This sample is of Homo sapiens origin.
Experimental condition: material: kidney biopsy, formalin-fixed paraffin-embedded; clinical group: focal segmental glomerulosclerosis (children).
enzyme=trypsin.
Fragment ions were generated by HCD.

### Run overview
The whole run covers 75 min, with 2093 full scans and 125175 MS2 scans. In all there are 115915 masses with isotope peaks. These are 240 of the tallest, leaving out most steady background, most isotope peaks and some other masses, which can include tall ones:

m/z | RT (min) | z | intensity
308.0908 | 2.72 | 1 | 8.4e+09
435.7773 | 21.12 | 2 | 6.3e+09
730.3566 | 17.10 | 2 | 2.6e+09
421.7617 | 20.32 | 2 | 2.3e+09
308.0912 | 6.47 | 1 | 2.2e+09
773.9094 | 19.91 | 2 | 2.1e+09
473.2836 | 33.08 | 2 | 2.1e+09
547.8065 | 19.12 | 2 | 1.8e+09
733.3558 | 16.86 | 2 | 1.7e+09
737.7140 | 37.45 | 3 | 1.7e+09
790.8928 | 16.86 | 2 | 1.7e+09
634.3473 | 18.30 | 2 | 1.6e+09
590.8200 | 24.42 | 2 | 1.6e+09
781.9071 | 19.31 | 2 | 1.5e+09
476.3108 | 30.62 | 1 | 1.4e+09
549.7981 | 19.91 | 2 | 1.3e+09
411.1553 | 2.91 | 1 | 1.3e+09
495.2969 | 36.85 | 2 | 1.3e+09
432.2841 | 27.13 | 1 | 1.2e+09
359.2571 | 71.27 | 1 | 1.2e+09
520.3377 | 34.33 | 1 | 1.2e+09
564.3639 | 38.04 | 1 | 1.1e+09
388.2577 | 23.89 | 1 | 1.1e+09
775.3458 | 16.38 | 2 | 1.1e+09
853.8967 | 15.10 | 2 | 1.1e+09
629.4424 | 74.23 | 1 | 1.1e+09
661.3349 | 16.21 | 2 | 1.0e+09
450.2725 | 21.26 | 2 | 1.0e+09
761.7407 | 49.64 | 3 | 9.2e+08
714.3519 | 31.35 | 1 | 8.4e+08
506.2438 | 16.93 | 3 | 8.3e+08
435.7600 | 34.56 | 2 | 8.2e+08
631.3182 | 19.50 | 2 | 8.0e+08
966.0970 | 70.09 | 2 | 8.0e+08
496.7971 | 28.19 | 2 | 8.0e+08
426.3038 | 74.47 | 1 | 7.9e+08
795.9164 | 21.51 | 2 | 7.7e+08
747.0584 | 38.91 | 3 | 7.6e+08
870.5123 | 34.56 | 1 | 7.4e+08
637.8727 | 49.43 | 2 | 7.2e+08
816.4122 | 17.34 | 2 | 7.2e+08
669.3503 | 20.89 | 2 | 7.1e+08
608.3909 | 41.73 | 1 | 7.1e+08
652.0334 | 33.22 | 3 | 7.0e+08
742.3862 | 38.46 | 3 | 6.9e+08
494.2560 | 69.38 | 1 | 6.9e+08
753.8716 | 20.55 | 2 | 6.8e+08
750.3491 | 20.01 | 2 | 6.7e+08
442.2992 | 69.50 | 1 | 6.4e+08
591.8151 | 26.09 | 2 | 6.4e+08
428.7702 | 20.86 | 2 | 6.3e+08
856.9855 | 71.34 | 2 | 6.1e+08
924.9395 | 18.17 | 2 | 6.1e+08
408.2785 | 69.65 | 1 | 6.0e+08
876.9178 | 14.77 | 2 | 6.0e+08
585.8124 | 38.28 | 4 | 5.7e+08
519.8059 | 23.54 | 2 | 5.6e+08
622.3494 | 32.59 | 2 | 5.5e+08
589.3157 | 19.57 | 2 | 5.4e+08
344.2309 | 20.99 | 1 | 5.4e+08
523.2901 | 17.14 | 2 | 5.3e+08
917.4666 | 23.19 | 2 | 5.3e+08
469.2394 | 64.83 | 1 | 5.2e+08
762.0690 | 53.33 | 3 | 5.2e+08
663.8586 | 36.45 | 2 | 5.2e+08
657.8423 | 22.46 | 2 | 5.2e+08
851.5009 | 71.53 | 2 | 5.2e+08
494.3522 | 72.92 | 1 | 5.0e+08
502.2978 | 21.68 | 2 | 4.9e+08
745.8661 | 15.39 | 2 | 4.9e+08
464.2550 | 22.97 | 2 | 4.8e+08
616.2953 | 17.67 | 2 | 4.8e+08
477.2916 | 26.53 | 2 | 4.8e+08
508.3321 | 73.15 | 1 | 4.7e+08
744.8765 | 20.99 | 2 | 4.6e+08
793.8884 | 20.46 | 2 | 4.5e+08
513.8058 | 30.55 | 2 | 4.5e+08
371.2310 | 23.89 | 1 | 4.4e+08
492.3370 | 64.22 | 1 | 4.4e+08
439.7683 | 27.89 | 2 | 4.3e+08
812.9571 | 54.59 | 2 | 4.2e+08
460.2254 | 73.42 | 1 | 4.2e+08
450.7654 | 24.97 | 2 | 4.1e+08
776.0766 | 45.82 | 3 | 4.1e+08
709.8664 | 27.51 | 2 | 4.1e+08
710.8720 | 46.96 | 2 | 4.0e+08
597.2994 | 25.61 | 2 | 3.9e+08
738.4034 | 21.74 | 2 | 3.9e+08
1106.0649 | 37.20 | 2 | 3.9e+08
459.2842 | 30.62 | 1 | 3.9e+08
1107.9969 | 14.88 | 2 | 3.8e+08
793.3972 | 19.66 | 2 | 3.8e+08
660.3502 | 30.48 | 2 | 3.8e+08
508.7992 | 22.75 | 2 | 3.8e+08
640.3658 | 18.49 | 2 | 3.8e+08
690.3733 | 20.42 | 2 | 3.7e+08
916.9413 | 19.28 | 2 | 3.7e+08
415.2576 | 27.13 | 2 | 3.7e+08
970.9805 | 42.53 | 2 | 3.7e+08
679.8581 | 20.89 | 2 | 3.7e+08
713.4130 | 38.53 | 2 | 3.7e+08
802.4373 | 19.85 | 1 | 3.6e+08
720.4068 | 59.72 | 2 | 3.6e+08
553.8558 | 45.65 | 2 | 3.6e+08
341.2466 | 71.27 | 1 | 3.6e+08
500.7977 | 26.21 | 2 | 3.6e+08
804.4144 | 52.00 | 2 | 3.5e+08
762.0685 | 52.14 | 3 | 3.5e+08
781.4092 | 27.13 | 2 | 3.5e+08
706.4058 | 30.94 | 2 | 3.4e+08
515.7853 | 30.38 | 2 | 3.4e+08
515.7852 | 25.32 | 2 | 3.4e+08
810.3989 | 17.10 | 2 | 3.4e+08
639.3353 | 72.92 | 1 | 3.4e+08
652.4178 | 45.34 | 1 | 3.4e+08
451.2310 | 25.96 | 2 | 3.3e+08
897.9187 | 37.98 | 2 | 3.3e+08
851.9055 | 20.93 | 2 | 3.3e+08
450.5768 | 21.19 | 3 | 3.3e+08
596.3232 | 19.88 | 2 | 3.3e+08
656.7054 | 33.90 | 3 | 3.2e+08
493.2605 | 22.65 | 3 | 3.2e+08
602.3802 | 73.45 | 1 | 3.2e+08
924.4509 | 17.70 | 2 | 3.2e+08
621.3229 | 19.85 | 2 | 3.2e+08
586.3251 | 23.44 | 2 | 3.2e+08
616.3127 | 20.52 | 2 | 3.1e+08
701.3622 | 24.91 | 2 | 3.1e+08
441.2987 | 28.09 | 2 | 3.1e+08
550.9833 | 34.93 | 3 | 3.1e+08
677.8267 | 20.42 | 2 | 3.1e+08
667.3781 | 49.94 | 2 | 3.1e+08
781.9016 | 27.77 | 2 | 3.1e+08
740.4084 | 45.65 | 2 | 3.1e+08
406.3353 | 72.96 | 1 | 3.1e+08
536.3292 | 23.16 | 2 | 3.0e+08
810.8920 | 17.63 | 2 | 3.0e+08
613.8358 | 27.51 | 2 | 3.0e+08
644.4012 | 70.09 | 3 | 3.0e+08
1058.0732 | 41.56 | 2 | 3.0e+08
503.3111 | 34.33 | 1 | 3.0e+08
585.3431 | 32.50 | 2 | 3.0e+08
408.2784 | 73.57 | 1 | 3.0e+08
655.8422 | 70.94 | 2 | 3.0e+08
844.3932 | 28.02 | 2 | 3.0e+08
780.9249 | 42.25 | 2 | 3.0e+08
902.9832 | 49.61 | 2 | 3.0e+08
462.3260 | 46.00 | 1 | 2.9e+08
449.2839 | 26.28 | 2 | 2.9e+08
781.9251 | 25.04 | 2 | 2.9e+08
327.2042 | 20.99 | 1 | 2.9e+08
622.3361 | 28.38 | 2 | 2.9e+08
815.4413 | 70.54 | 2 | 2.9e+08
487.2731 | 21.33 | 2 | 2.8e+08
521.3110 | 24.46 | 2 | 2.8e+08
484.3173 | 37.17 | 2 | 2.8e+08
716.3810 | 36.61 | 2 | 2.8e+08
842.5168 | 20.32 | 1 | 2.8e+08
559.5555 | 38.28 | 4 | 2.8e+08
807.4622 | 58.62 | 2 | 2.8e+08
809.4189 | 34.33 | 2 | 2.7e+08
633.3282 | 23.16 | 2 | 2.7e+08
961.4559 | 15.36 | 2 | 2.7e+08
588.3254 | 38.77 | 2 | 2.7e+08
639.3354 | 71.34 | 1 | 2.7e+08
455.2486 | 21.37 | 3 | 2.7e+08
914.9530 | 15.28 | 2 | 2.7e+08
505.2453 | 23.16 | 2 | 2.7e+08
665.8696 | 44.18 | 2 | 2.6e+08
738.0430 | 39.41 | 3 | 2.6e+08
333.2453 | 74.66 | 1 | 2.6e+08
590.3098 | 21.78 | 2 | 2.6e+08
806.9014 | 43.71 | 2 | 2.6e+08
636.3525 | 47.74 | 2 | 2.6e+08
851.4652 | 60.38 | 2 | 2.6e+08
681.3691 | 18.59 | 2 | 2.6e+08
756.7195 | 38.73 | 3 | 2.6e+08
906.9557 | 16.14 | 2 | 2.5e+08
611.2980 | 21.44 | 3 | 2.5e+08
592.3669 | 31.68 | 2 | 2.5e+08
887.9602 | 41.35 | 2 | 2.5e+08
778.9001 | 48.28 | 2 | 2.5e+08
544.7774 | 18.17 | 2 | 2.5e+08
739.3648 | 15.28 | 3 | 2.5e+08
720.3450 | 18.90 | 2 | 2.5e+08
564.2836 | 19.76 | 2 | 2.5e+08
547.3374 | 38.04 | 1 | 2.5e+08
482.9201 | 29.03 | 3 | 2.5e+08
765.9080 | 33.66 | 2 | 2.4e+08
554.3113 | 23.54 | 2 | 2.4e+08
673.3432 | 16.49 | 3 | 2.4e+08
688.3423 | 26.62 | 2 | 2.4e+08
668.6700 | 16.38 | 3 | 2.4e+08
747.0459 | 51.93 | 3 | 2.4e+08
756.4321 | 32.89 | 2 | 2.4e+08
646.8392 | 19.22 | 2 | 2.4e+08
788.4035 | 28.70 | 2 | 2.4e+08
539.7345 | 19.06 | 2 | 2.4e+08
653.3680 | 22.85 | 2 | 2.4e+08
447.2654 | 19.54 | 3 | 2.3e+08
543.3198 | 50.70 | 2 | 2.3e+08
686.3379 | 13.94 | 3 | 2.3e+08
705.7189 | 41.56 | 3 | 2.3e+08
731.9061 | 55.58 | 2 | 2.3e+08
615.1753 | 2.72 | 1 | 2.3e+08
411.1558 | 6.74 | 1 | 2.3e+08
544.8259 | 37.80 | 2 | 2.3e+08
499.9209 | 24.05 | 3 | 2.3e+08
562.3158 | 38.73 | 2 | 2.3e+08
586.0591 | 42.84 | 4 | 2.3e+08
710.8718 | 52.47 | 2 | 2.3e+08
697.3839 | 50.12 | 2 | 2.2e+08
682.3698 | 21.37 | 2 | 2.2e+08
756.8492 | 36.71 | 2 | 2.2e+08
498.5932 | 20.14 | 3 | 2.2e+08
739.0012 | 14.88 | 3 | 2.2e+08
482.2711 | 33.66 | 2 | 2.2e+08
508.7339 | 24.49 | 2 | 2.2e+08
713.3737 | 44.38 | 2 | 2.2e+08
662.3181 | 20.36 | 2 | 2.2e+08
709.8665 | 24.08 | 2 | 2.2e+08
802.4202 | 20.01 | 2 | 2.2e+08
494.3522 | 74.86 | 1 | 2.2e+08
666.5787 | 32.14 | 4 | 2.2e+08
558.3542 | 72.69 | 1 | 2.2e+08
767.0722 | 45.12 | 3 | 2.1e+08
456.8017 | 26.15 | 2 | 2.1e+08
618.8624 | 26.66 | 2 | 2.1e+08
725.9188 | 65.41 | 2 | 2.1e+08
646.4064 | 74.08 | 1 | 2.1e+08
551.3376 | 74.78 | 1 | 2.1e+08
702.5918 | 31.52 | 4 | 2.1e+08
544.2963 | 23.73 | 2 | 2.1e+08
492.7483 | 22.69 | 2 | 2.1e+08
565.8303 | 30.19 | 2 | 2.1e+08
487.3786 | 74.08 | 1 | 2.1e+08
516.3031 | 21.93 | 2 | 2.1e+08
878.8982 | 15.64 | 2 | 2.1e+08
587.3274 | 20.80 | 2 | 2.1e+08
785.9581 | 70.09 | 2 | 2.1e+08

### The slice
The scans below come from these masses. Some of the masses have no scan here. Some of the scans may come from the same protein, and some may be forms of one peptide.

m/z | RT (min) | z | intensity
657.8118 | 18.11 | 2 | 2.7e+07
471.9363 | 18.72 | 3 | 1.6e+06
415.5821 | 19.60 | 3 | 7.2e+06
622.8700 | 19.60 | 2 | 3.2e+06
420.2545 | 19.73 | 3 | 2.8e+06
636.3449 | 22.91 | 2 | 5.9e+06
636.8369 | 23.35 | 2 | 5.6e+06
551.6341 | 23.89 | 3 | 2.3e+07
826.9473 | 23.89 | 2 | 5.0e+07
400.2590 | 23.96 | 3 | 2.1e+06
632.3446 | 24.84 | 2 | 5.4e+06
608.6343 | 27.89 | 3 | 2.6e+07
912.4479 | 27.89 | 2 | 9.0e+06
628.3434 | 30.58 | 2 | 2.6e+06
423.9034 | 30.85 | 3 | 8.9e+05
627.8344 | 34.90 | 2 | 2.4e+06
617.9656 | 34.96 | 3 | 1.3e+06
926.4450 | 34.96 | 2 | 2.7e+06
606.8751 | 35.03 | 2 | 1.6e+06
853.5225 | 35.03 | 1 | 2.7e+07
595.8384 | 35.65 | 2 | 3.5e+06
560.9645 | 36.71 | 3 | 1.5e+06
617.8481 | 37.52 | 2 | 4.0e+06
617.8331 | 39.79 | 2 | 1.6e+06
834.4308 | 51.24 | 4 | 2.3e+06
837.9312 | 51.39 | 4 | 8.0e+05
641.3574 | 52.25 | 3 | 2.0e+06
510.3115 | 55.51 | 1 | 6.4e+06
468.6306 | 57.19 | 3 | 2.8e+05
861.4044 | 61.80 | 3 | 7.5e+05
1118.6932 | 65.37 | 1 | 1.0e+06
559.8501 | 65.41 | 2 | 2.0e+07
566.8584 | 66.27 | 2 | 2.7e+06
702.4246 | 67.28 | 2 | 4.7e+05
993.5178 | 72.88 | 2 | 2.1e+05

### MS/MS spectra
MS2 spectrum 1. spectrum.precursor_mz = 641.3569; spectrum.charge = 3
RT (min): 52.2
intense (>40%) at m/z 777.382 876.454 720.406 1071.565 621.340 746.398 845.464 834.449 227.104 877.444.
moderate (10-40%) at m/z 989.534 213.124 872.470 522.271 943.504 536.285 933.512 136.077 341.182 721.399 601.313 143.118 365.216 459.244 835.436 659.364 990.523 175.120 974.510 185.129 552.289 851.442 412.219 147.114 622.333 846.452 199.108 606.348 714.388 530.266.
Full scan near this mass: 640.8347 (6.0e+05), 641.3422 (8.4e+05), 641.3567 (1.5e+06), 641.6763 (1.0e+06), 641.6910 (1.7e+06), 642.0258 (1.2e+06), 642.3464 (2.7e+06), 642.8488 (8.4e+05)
Peak annotations: y1 147.114, y3 365.216, y7 720.406, y8 834.449, y9 933.512, b7 777.382, b8 876.454, b9 989.534, y12-NH3 2+ 622.333, b10-NH3 1071.565, b10-NH3 2+ 536.285, internal-IA 185.129, imm. Y 136.077
Proposed sequence: K(me)EYGGLDVLVNNAGIAFK (very weak)
Protein: Carbonyl reductase [NADPH] 1 (CBR1, P16152), if the peptide is right

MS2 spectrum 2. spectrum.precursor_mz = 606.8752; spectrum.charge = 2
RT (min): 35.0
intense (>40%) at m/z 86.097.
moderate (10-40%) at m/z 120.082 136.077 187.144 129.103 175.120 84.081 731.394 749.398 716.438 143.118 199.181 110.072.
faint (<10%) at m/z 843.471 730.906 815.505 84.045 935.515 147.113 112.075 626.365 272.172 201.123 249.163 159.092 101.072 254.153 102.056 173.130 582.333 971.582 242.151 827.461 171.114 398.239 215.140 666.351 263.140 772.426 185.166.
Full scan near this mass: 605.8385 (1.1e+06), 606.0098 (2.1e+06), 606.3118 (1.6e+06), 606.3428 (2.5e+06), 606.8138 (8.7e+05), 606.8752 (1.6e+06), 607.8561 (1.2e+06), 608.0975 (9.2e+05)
Peak annotations: y1 147.113, y8 716.438, y9 815.505, y10 971.582, b3 242.151, b4 398.239, y1-H2O 129.103, a2 101.072, imm. K-NH3 84.081, imm. L/I 86.097
Proposed sequence: AGIK(fo)VTVAGLAGK (weak)
Protein: Parkinson disease protein 7 (PARK7, Q99497), if the peptide is right

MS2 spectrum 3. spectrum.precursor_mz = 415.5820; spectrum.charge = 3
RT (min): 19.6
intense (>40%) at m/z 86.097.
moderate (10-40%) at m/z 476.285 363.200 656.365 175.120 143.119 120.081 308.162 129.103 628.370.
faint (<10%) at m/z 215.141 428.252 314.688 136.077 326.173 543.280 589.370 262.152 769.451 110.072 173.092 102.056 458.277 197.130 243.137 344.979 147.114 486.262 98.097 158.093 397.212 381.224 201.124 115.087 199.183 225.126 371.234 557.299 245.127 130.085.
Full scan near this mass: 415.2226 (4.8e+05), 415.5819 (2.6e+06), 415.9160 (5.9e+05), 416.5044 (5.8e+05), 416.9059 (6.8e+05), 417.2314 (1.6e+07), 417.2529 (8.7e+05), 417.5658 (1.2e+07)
Peak annotations: y1 175.120, y2 262.152, y3 363.200, y4 476.285, y5 589.370, b2 243.137, b3 371.234, b4 486.262, b5 543.280, b6 656.365, b7 769.451, y1-NH3 158.093, y2-NH3 245.127, y4-H2O 458.277, b2-H2O 225.126, a2 215.141, a6 628.370, imm. L/I 86.097
Proposed sequence: VE(me)KDGLILTSR (moderate) / VEK(me)DGLILTSR (very weak)
Protein: Parkinson disease protein 7 (PARK7, Q99497)

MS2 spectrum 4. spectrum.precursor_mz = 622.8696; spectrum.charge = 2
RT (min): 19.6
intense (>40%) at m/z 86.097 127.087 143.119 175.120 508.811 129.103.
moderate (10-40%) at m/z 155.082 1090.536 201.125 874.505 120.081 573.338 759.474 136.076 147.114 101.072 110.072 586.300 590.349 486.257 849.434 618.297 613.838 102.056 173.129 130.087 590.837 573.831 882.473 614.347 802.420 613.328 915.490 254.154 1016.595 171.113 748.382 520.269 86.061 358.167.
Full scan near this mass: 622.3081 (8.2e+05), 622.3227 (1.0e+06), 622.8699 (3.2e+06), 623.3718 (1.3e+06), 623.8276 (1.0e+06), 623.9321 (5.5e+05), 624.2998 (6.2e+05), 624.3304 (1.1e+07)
Peak annotations: y1 175.120, y7 759.474, y8 874.505, y9 2+ 508.811, y10 2+ 573.338, b4 486.257, a2 201.125, precursor-NH3 2+ 614.347, imm. L/I 86.097, imm. E 102.056
Proposed sequence: VEK(me)DGLILTSR (strong)
Protein: Parkinson disease protein 7 (PARK7, Q99497)

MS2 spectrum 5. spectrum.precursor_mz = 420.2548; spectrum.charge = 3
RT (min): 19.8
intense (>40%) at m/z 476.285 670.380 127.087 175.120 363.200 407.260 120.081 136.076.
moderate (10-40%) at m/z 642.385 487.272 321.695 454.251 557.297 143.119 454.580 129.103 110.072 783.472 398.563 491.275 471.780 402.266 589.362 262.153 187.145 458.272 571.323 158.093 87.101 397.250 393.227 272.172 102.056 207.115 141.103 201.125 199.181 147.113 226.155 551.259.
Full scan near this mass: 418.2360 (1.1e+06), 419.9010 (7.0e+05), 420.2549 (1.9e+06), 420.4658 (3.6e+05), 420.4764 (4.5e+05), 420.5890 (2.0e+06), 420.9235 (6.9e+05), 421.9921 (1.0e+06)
Peak annotations: y1 175.120, y2 262.153, y3 363.200, y4 476.285, b5 557.297, b6 670.380, b7 783.472, y1-NH3 158.093, y4-H2O 458.272, a2 201.125, a6 642.385, imm. E 102.056
Proposed sequence: VEK(me2)DGLILTSR (moderate)
Protein: Parkinson disease protein 7 (PARK7, Q99497), if the peptide is right

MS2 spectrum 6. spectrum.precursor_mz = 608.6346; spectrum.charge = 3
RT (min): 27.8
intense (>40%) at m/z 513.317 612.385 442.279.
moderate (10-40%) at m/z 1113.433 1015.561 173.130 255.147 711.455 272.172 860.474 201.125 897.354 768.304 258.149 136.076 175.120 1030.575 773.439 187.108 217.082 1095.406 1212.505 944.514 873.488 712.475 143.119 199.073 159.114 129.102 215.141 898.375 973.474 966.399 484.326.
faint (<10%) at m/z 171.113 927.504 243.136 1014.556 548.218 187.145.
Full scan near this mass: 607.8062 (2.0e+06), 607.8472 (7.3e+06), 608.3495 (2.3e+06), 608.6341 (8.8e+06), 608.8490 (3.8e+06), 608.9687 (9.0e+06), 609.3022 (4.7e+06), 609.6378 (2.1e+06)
Peak annotations: y1 175.120, y2 272.172, y4 442.279, y5 513.317, y6 612.385, y7 711.455, b8 897.354, b10 1113.433, b11 1212.505, y2-NH3 255.147, b10-H2O 2+ 548.218, internal-GI-CO 143.119, internal-GI 171.113, internal-ES-H2O 199.073, internal-IE-CO 215.141, internal-ES 217.082, internal-IE 243.136
Proposed sequence: GQDHC(cam)GIESEVVAGIPR (very strong)
Protein: Cathepsin B (CTSB, P07858)

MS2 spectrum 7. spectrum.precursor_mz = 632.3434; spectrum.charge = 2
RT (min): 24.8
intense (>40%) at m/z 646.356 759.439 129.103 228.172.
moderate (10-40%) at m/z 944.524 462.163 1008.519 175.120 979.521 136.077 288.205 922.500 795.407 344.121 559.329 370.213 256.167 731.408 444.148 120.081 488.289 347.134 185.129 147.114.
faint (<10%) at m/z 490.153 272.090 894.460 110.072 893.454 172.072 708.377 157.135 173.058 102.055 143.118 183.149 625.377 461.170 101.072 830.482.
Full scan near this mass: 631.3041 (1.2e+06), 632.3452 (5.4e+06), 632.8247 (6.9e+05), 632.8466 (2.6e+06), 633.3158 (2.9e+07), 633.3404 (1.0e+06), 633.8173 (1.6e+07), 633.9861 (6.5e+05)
Peak annotations: y1 175.120, y6 708.377, y7 795.407, y9 1008.519, b2 256.167, b3 370.213, y7-CH4SO 731.408, y8-CH4SO 830.482, y9-CH4SO 944.524, a1 129.103, a2 228.172
Proposed sequence: (cam)-VVNVSSIM(ox)SVR (weak)
Protein: Carbonyl reductase [NADPH] 1 (CBR1, P16152), if the peptide is right

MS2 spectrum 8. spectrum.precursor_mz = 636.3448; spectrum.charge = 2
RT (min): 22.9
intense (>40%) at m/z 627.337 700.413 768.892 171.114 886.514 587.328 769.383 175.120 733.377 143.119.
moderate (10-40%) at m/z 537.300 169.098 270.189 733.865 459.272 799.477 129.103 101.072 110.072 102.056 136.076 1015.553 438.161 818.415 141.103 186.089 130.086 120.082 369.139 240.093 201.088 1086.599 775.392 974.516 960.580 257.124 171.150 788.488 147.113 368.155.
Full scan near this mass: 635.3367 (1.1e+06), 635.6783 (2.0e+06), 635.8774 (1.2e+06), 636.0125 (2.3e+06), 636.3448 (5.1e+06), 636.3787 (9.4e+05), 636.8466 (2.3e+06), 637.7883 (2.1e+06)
Peak annotations: y1 175.120, y4 459.272, y5 587.328, y6 700.413, y7 799.477, y8 886.514, y9 1015.553, y10 1086.599, b2 186.089, b3 257.124, b4-H2O 368.155, b4-NH3 369.139, a1 101.072, precursor-H2O 2+ 627.337, internal-GL-CO 143.119, internal-GL 171.114, internal-AE 201.088, imm. E 102.056
Proposed sequence: QGAESVLQNGLR (very strong)
Protein: Sodium-coupled monocarboxylate transporter 2 (SLC5A12, Q1EHB4)

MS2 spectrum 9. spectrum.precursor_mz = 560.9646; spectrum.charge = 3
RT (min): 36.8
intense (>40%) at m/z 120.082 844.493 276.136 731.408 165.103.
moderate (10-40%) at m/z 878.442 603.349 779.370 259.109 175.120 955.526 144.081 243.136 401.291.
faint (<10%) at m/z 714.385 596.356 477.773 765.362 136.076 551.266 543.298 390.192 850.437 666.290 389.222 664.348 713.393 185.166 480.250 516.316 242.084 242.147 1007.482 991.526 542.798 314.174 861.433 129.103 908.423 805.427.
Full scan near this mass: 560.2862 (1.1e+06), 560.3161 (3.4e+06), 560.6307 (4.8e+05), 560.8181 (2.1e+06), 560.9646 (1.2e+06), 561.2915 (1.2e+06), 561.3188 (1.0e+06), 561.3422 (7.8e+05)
Peak annotations: nothing assigned
Proposed sequence: unassigned

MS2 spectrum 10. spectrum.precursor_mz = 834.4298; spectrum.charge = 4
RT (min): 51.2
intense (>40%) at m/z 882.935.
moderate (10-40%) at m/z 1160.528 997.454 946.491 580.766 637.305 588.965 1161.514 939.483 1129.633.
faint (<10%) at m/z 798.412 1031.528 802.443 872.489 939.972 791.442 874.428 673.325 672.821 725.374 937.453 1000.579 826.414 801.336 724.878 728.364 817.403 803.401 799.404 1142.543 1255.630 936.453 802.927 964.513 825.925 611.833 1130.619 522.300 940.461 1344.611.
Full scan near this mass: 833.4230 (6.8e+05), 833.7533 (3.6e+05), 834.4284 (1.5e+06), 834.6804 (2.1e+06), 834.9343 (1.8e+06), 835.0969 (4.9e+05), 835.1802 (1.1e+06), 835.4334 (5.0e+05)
Peak annotations: y8 964.513, y11 1255.630, y13 2+ 728.364, y16 2+ 882.935, y16 3+ 588.965, y17 2+ 939.483, y19 2+ 1031.528, b8 801.336, b10 997.454, b11 1160.528, b13 1344.611, y16-NH3 2+ 874.428
Proposed sequence: SPEEGAETPVYLALLPPDAEGPHGQFVSEK(me)R (very weak) / SPEEGAETPVYLALLPPDAEGPHGQFVSE(me)KR (very weak)
Protein: Carbonyl reductase [NADPH] 1 (CBR1, P16152), if the peptide is right

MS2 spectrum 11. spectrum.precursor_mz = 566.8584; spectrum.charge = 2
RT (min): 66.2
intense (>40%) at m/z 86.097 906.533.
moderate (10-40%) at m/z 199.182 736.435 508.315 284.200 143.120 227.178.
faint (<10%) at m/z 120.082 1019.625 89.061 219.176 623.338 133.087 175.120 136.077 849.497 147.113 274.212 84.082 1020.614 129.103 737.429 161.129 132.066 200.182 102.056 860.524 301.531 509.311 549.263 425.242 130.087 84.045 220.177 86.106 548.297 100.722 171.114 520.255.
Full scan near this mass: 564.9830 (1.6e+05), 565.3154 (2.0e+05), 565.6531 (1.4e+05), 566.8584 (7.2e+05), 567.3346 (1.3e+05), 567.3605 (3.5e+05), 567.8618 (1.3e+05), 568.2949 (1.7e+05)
Peak annotations: nothing assigned
Proposed sequence: not identified

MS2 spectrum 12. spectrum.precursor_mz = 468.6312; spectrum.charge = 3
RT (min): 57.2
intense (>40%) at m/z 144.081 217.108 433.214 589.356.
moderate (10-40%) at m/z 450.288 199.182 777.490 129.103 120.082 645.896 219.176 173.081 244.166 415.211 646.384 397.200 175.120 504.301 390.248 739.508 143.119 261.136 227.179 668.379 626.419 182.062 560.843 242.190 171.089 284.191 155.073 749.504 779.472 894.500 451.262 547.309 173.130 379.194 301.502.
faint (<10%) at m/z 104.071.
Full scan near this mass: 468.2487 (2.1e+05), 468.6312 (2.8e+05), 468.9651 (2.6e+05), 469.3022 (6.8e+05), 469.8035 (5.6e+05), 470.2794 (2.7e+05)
Peak annotations: y1 175.120, y6 779.472, y6 2+ 390.248, y7 894.500, y8 2+ 504.301, y9 2+ 560.843, y10 2+ 589.356, y11 2+ 645.896, b2 227.179, b3 284.191, a2 199.182
Proposed sequence: ILGLLDAYLK(me2)TR (strong)
Protein: Elongation factor 1-gamma (EEF1G, P26641)

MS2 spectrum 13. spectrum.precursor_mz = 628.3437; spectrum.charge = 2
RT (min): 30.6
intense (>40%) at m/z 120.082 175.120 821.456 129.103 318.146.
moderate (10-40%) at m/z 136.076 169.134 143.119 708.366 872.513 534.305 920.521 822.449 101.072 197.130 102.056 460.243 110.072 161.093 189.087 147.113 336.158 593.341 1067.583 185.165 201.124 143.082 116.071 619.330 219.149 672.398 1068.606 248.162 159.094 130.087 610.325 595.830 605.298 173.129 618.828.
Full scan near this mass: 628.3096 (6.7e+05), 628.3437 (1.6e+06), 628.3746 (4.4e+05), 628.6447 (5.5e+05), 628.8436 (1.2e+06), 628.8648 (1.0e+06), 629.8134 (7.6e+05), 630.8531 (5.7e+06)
Peak annotations: y1 175.120, y4 593.341, y5 708.366, y6 821.456, y7 920.521, y8 1067.583, y8 2+ 534.305, b2 189.087, b3 336.158, b3-H2O 318.146, a2 161.093, precursor-H2O 2+ 619.330, imm. E 102.056, imm. F 120.082
Proposed sequence: STFVLDEFK(me)R (moderate) / STFVLDE(me)FKR (very weak)
Protein: Elongation factor 1-gamma (EEF1G, P26641)

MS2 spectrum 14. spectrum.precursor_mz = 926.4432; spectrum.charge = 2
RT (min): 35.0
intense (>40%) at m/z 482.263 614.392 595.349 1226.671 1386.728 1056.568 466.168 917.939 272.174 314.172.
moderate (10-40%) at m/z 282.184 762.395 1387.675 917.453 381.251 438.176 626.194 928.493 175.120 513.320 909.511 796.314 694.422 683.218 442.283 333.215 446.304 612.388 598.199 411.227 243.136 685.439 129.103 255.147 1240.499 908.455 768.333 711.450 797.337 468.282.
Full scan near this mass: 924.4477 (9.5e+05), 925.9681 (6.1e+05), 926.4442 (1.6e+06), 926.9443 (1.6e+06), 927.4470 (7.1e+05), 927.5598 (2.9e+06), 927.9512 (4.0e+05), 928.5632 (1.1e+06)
Compared with scan 6, this peptide measures about 27.99 Da heavier. Shared peaks include that scan's y1, y2, y4, y5, y6 and y7. Shifted by that mass: scan 6's b11 to 1240.499.
Peak annotations: y1 175.120, y2 272.174, y4 442.283, y5 513.320, y6 612.388, y7 711.450, y10 1056.568, y12 1226.671, y13 1386.728, y14 2+ 762.395, b4 466.168, b5 626.194, b6 683.218, b7 796.314, b11 1240.499, y2-NH3 255.147, y6-NH3 595.349, y7-NH3 694.422, y9-H2O 909.511, a4 438.176, precursor-H2O 2+ 917.453, precursor-NH3 2+ 917.939, internal-IE 243.136
Proposed sequence: (fo)-GQDHC(cam)GIESEVVAGIPR (moderate)
Protein: Cathepsin B (CTSB, P07858), if the peptide is right

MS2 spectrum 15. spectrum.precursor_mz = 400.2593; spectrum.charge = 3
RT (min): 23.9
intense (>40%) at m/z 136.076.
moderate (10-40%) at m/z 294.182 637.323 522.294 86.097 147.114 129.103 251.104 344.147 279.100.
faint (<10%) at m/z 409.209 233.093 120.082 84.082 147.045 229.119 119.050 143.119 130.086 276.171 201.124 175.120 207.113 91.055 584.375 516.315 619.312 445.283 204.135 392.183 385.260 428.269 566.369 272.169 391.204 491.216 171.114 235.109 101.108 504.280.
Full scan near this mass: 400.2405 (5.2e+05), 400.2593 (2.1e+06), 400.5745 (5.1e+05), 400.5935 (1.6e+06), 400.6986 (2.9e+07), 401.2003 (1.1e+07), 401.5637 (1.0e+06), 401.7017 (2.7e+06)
Peak annotations: y1 147.114, y2 204.135, y5 445.283, y6 516.315, b6 584.375, y1-H2O 129.103, y1-NH3 130.086, b6-H2O 566.369, imm. K-NH3 84.082, imm. L/I 86.097, imm. K 101.108
Proposed sequence: AGIK(me)VTVAGLAGK (very weak)
Protein: Parkinson disease protein 7 (PARK7, Q99497), if the peptide is right

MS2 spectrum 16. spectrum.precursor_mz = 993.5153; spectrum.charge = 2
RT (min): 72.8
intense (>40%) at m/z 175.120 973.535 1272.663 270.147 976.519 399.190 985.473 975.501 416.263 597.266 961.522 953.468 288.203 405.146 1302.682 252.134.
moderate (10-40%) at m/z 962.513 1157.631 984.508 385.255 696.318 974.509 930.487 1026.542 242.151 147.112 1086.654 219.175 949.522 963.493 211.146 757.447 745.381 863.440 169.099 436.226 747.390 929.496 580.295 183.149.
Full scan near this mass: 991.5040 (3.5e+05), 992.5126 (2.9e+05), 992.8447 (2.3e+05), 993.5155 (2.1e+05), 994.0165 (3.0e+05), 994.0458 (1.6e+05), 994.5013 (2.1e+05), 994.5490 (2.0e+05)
Peak annotations: y1 175.120, y2 288.203, y3 416.263, y6 757.447, y8 973.535, y11 1272.663, b2 270.147, b3 399.190, b2-H2O 252.134, b6-H2O 696.318, a2 242.151, precursor-H2O 2+ 984.508
Proposed sequence: (fo)-QLEESVDALSEELVQLR (strong)
Protein: Kinesin-1 heavy chain (KIF5B, P33176)

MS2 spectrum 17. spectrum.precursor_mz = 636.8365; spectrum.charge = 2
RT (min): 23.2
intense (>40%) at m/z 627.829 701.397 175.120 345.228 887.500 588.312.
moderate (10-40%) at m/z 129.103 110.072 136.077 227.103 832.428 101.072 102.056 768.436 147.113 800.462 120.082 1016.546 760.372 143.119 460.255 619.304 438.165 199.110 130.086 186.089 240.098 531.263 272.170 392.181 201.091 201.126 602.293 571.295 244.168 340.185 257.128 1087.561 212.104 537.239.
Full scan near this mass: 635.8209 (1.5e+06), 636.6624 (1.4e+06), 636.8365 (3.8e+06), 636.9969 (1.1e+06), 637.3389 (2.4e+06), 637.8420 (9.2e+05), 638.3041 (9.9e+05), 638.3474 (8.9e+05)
Relative to scan 8, the neutral mass is about 0.98 Da heavier. The peaks in common include scan 8's b2, b3 and y1. Moved by the same mass: that scan's y4 to 460.255, y5 to 588.312, y6 to 701.397, y7 to 800.462, y8 to 887.500.
Peak annotations: y1 175.120, y3 345.228, y4 460.255, y5 588.312, y6 701.397, y7 800.462, y8 887.500, y9 1016.546, b2 186.089, b3 257.128, y5-NH3 571.295, b3-NH3 240.098, a1 101.072, precursor-H2O 2+ 627.829, imm. E 102.056
Proposed sequence: QGAESVLQN(deam)GLR (very strong)
Protein: Sodium-coupled monocarboxylate transporter 2 (SLC5A12, Q1EHB4)

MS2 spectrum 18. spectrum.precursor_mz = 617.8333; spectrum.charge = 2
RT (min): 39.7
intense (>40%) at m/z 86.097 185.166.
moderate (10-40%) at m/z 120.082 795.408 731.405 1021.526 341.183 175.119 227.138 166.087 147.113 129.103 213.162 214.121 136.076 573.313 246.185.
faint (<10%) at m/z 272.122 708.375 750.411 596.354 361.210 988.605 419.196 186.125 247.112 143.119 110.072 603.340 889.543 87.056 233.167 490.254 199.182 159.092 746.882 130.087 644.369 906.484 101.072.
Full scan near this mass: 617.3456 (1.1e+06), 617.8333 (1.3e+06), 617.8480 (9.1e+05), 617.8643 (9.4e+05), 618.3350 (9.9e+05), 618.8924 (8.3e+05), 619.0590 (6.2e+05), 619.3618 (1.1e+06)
Peak annotations: y1 175.119, y6 708.375, y7 795.408, b2 227.138, b3 341.183, y4-H2O 490.254, y5-H2O 603.340, y7-CH4SO 731.405, imm. L/I 86.097, imm. N 87.056
Proposed sequence: (fo)-VVNVSSIM(ox)SVR (strong)
Protein: Carbonyl reductase [NADPH] 1 (CBR1, P16152)

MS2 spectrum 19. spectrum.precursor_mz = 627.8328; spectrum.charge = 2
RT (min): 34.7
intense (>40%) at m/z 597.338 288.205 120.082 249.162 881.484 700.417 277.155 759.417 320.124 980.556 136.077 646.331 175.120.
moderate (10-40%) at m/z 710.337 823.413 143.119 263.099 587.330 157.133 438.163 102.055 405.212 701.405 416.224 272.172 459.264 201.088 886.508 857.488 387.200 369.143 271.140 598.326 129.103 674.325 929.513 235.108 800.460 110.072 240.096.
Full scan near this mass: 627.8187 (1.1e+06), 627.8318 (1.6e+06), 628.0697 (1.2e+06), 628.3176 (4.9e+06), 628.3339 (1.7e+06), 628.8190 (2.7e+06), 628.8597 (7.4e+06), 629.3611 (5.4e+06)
Relative to scan 8, this peptide measures about 17.02 Da lighter. Recurring here: that scan's y1, y5, y6 and y8. Moved by the same mass: scan 8's b3 to 240.096.
Peak annotations: y1 175.120, y2 288.205, y5 587.330, y6 700.417, y8 886.508, b3 240.096, b4 369.143, b5-H2O 438.163, imm. E 102.055
Proposed sequence: (pyro)-QGAESVLQNGLR (very strong)
Protein: Sodium-coupled monocarboxylate transporter 2 (SLC5A12, Q1EHB4)

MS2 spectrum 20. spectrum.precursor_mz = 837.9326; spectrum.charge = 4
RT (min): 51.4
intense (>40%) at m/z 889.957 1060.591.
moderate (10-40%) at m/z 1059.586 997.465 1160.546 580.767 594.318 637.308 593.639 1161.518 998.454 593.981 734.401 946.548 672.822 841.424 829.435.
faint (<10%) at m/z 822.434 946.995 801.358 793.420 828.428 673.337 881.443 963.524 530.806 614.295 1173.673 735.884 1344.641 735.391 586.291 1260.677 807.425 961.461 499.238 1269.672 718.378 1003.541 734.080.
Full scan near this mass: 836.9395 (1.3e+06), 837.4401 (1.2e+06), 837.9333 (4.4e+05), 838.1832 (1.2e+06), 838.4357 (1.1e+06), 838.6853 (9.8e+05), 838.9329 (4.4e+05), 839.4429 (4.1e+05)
Peak annotations: y11 1269.672, y13 2+ 735.391, y15 2+ 841.424, y16 2+ 889.957, y16 3+ 593.639, b10 997.465, b11 1160.546, b13 1344.641, y16-NH3 2+ 881.443
Proposed sequence: SPEEGAETPVYLALLPPDAEGPHGQFVSEK(me2)R (very weak)
Protein: Carbonyl reductase [NADPH] 1 (CBR1, P16152), if the peptide is right

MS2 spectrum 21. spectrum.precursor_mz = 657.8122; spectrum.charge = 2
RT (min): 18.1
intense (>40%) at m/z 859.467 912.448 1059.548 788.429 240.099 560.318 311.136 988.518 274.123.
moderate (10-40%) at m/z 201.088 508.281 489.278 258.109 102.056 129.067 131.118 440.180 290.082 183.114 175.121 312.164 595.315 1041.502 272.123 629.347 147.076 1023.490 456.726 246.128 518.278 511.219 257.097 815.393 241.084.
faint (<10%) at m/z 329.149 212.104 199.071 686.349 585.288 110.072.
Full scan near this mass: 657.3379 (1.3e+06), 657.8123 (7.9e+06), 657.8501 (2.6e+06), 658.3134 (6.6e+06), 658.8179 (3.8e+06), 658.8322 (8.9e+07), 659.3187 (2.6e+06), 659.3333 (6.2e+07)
Peak annotations: y4 508.281, y5 595.315, y7 815.393, y8 912.448, y8 2+ 456.726, y9 1041.502, b2 274.123, y9-H2O 1023.490, a2 246.128, imm. E 102.056
Proposed sequence: IC(cam)EPGYSPTYK (very strong)
Protein: Cathepsin B (CTSB, P07858)

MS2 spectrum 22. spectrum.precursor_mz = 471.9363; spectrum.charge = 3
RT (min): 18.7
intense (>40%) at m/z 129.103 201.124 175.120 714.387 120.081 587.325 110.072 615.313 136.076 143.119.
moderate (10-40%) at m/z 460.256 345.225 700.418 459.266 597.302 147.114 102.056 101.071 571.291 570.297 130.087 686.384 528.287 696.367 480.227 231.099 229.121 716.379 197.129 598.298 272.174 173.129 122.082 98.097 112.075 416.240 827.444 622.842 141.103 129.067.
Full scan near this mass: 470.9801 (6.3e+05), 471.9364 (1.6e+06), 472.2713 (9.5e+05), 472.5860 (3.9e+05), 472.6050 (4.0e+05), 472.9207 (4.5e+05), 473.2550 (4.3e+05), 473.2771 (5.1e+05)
Against scan 8, the neutral mass is about 142.11 Da heavier. Shared peaks include scan 8's y1, y4, y5 and y6.
Peak annotations: y1 175.120, y3 345.225, y4 459.266, y5 587.325, y6 700.418, b5 528.287, b6 615.313, b7 714.387, y5-NH3 570.297, b6-H2O 597.302, b6-NH3 598.298, b7-H2O 696.367, a7 686.384, imm. Q 101.071, imm. E 102.056
Proposed sequence: K(me)QGAESVLQNGLR (moderate) / KQGAE(me)SVLQNGLR (very weak)
Protein: Sodium-coupled monocarboxylate transporter 2 (SLC5A12, Q1EHB4)

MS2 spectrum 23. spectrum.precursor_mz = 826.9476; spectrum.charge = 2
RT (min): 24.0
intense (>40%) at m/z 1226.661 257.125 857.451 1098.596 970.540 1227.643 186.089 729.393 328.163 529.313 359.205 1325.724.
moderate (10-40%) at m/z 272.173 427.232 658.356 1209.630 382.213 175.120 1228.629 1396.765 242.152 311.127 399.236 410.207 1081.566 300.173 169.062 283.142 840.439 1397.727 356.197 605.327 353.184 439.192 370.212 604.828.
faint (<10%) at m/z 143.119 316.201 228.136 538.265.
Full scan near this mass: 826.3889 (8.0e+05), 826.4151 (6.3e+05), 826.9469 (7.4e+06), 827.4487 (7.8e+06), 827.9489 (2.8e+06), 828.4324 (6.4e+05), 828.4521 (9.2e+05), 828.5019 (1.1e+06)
Peak annotations: y1 175.120, y2 272.173, y3 359.205, y5 529.313, y6 658.356, y7 729.393, y8 857.451, y9 970.540, y10 1098.596, y11 1226.661, y12 1325.724, y13 1396.765, b2 186.089, b3 257.125, b4 328.163, b5 427.232, y10-NH3 1081.566, y11-NH3 1209.630, y11-H2O 2+ 604.828, b2-NH3 169.062, b5-NH3 410.207, b6-NH3 538.265, a5 399.236, internal-VQ 228.136, internal-QL 242.152, internal-VQQ 356.197, internal-QQL 370.212, y11-H2O 2+ isotope 605.327
Proposed sequence: GQAAVQQLQAEGLSPR (very strong)
Protein: Carbonyl reductase [NADPH] 1 (CBR1, P16152) (or a close relative)

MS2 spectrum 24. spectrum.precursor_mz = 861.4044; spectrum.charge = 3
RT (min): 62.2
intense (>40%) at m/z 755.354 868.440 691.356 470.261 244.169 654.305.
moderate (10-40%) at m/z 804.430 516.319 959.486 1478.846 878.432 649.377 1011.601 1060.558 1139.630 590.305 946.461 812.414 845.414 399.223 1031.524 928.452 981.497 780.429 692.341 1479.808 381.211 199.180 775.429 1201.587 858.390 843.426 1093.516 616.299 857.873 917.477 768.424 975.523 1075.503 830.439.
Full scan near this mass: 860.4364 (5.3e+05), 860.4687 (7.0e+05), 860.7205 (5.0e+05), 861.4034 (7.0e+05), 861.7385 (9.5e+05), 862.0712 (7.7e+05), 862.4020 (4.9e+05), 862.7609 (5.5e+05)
Peak annotations: y5 654.305, y6 755.354, y7 868.440, b5 616.299, b7 845.414, b8 946.461, b9 1093.516, y5-CH4SO 590.305, y6-CH4SO 691.356, b8-H2O 928.452, b9-H2O 1075.503
Proposed sequence: FPEELTQTFM(ox)SC(cam)NLITGM(ox)FQR (strong)
Protein: Elongation factor 1-gamma (EEF1G, P26641)

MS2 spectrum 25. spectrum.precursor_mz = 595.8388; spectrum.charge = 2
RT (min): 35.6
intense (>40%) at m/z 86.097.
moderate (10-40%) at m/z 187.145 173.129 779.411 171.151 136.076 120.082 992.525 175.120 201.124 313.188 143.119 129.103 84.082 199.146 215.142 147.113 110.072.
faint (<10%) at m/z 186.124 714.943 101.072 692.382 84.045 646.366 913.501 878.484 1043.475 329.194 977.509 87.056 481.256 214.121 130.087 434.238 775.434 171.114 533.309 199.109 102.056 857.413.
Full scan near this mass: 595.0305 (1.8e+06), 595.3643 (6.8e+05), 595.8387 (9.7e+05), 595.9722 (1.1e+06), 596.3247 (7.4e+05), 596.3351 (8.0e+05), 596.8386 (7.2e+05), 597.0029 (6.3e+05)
Peak annotations: y1 175.120, y6 692.382, y7 779.411, y8 878.484, y9 992.525, b2 199.146, b3 313.188, a2 171.151, internal-SI-CO 173.129, internal-VN-CO 186.124, internal-SI 201.124, internal-VN 214.121, imm. L/I 86.097, imm. N 87.056
Proposed sequence: VVNVSSIMSVR (very strong)
Protein: Carbonyl reductase [NADPH] 1 (CBR1, P16152)

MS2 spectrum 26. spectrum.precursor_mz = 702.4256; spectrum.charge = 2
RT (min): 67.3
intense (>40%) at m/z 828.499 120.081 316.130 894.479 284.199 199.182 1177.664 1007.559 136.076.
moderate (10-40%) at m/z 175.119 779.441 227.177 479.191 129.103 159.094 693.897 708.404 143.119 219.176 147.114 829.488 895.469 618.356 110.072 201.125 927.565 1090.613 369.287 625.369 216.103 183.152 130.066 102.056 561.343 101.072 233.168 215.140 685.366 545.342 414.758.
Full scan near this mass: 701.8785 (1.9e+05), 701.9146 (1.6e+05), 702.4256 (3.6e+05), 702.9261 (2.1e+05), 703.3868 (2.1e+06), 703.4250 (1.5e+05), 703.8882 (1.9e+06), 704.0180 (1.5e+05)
The same neutral mass as scan 12, in a different charge state, but 10 min later. A modification may sit on another residue here, which would move the fragments between the two sites. Recurring here: that scan's b2, b3 and y1.
Peak annotations: y1 175.119, y4 545.342, y5 708.404, y6 779.441, y7 894.479, y8 1007.559, y10 1177.664, b2 227.177, b3 284.199, a2 199.182, precursor-NH3 2+ 693.897, imm. Y 136.076
Proposed sequence: ILGLLDAYLK(fo)TR (strong)
Protein: Elongation factor 1-gamma (EEF1G, P26641)

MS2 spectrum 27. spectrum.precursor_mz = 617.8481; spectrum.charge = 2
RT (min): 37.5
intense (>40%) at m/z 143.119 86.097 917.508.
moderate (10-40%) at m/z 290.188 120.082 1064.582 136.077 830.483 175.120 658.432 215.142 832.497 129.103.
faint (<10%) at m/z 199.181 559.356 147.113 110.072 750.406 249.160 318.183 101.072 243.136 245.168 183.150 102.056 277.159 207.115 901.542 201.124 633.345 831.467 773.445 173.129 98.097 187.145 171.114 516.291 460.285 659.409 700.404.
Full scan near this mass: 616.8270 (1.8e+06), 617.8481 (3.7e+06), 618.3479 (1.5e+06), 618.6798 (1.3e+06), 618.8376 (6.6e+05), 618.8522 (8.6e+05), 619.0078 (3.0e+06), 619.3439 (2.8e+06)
Peak annotations: y1 175.120, y4 460.285, y5 559.356, y6 658.432, y7 773.445, y8 830.483, y9 917.508, y10 1064.582, b1 171.114, b2 318.183, a1 143.119, a2 290.188, internal-LT-CO 187.145, internal-LT 215.142, imm. L/I 86.097, imm. F 120.082
Proposed sequence: (cam)-LFSGDVVLTAR (strong)
Protein: Carbonyl reductase [NADPH] 1 (CBR1, P16152)

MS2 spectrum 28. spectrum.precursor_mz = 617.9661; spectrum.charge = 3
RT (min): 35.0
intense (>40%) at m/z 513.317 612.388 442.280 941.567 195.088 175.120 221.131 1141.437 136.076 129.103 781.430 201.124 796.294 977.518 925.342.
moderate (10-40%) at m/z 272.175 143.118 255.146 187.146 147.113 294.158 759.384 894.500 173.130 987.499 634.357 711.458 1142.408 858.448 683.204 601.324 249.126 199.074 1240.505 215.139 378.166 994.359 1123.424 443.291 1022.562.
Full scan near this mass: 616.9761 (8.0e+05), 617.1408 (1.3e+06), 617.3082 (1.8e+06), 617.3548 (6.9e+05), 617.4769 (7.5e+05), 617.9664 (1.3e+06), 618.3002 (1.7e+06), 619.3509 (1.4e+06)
Compared with scan 6, the neutral mass is about 27.99 Da heavier. Shared peaks include scan 6's y1, y2, y4, y5, y6 and y7. Shifted by that mass: scan 6's b8 to 925.342, b10 to 1141.437, b11 to 1240.505.
Peak annotations: y1 175.120, y2 272.175, y4 442.280, y5 513.317, y6 612.388, y7 711.458, b7 796.294, b8 925.342, b10 1141.437, b11 1240.505, y2-NH3 255.146, b9-H2O 994.359, b10-H2O 1123.424
Proposed sequence: (fo)-GQDHC(cam)GIESEVVAGIPR (weak)
Protein: Cathepsin B (CTSB, P07858), if the peptide is right

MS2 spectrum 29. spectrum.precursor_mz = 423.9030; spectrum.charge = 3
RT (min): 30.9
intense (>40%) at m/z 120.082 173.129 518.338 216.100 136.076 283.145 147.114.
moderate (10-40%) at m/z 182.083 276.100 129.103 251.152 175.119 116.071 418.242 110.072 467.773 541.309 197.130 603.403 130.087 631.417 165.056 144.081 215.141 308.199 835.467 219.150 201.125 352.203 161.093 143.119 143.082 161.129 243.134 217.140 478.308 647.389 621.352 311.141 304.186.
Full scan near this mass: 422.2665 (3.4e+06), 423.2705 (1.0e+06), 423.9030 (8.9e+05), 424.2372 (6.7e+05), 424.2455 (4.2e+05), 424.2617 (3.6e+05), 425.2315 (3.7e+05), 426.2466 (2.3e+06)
Peak annotations: y1 175.119, y3 478.308, y4 2+ 304.186, y6 835.467, y6 2+ 418.242, y7 2+ 467.773, y8 2+ 541.309, a2 161.093, imm. F 120.082
Proposed sequence: STFVLDEFK(me2)R (strong)
Protein: Elongation factor 1-gamma (EEF1G, P26641)

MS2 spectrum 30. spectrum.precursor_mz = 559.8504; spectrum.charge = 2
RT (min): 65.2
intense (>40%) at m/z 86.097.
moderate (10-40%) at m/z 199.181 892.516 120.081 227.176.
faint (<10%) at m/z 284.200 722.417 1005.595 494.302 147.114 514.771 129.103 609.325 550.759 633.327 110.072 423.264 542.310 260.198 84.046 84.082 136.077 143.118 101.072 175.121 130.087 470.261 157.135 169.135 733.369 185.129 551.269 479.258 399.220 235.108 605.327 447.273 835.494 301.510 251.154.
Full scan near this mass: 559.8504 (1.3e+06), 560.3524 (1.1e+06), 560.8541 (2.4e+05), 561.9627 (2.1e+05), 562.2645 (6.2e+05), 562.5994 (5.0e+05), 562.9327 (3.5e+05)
Relative to scan 26, this peptide measures about 285.15 Da lighter. The peaks in common include scan 26's b2 and b3. Moved by the same mass: that scan's y4 to 260.198 (y2 here), y5 to 423.264 (y3 here), y6 to 494.302 (y4 here), y7 to 609.325 (y5 here), y8 to 722.417 (y6 here).
Peak annotations: y1 147.114, y2 260.198, y3 423.264, y4 494.302, y5 609.325, y6 722.417, y7 835.494, y8 892.516, y9 1005.595, b2 227.176, b3 284.200, y1-H2O 129.103, y1-NH3 130.087, a2 199.181, internal-AY 235.108, imm. K-NH3 84.082, imm. L/I 86.097, imm. Y 136.077
Proposed sequence: ILGLLDAYLK (very strong)
Protein: Elongation factor 1-gamma (EEF1G, P26641)

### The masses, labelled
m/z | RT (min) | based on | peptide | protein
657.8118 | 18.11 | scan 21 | IC(cam)EPGYSPTYK | CTSB
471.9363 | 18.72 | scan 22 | K(me)QGAESVLQNGLR (site uncertain) | SLC5A12
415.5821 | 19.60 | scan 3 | VE(me)KDGLILTSR (site uncertain) | PARK7
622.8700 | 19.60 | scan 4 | VEK(me)DGLILTSR | PARK7
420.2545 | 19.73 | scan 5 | VEK(me2)DGLILTSR (uncertain) | PARK7, if the peptide is right
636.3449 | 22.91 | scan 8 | QGAESVLQNGLR | SLC5A12
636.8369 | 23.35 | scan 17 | QGAESVLQN(deam)GLR | SLC5A12
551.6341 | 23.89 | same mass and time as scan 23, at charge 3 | GQAAVQQLQAEGLSPR | CBR1 (or a close relative)
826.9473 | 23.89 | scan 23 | GQAAVQQLQAEGLSPR | CBR1 (or a close relative)
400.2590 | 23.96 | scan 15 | AGIK(me)VTVAGLAGK (only a guess) | PARK7, if the peptide is right
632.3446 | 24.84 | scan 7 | (cam)-VVNVSSIM(ox)SVR (uncertain) | CBR1, if the peptide is right
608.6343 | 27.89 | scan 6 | GQDHC(cam)GIESEVVAGIPR | CTSB
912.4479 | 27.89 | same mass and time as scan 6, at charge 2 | GQDHC(cam)GIESEVVAGIPR | CTSB
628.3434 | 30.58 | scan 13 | STFVLDEFK(me)R (site uncertain) | EEF1G
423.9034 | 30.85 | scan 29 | STFVLDEFK(me2)R | EEF1G
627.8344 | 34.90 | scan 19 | (pyro)-QGAESVLQNGLR | SLC5A12
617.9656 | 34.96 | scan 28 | (fo)-GQDHC(cam)GIESEVVAGIPR (uncertain) | CTSB, if the peptide is right
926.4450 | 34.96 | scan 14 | (fo)-GQDHC(cam)GIESEVVAGIPR (uncertain) | CTSB, if the peptide is right
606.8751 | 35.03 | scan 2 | AGIK(fo)VTVAGLAGK (only a guess) | PARK7, if the peptide is right
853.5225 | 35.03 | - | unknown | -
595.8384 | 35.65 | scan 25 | VVNVSSIMSVR | CBR1
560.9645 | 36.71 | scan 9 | unknown | -
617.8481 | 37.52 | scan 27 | (cam)-LFSGDVVLTAR | CBR1
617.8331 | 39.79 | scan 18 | (fo)-VVNVSSIM(ox)SVR | CBR1
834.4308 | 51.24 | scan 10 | SPEEGAETPVYLALLPPDAEGPHGQFVSEK(me)R (only a guess) | CBR1, if the peptide is right
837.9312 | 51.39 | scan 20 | SPEEGAETPVYLALLPPDAEGPHGQFVSEK(me2)R (only a guess) | CBR1, if the peptide is right
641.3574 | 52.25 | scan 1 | K(me)EYGGLDVLVNNAGIAFK (only a guess) | CBR1, if the peptide is right
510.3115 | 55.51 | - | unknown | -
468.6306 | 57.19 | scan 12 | ILGLLDAYLK(me2)TR | EEF1G
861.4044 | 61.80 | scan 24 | FPEELTQTFM(ox)SC(cam)NLITGM(ox)FQR | EEF1G
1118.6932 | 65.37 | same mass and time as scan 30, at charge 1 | ILGLLDAYLK | EEF1G
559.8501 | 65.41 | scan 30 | ILGLLDAYLK | EEF1G
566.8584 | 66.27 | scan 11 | unknown | -
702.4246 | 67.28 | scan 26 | ILGLLDAYLK(fo)TR | EEF1G
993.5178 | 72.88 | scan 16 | (fo)-QLEESVDALSEELVQLR | KIF5B

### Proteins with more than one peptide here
- Scans 6 and 21: 2 peptides of Cathepsin B (CTSB, P07858). These scans cover residues 210-220 and 315-331 of its 339 residues. Scans 14 and 28 may belong here too.
- Scans 8, 17, 19 and 22: 2 peptides of Sodium-coupled monocarboxylate transporter 2 (SLC5A12, Q1EHB4). These scans cover residues 579-591 of its 618 residues.
- Scans 12, 13, 24, 26, 29 and 30: 4 peptides of Elongation factor 1-gamma (EEF1G, P26641). These scans cover residues 138-149, 286-295 and 328-348 of its 437 residues.
- Scans 18, 23, 25 and 27: 3 peptides of Carbonyl reductase [NADPH] 1 (CBR1, P16152). These scans cover residues 28-38, 43-58 and 135-145 of its 277 residues. 1 of the peptides could also come from a close relative. Scans 1, 7, 10 and 20 may belong here too.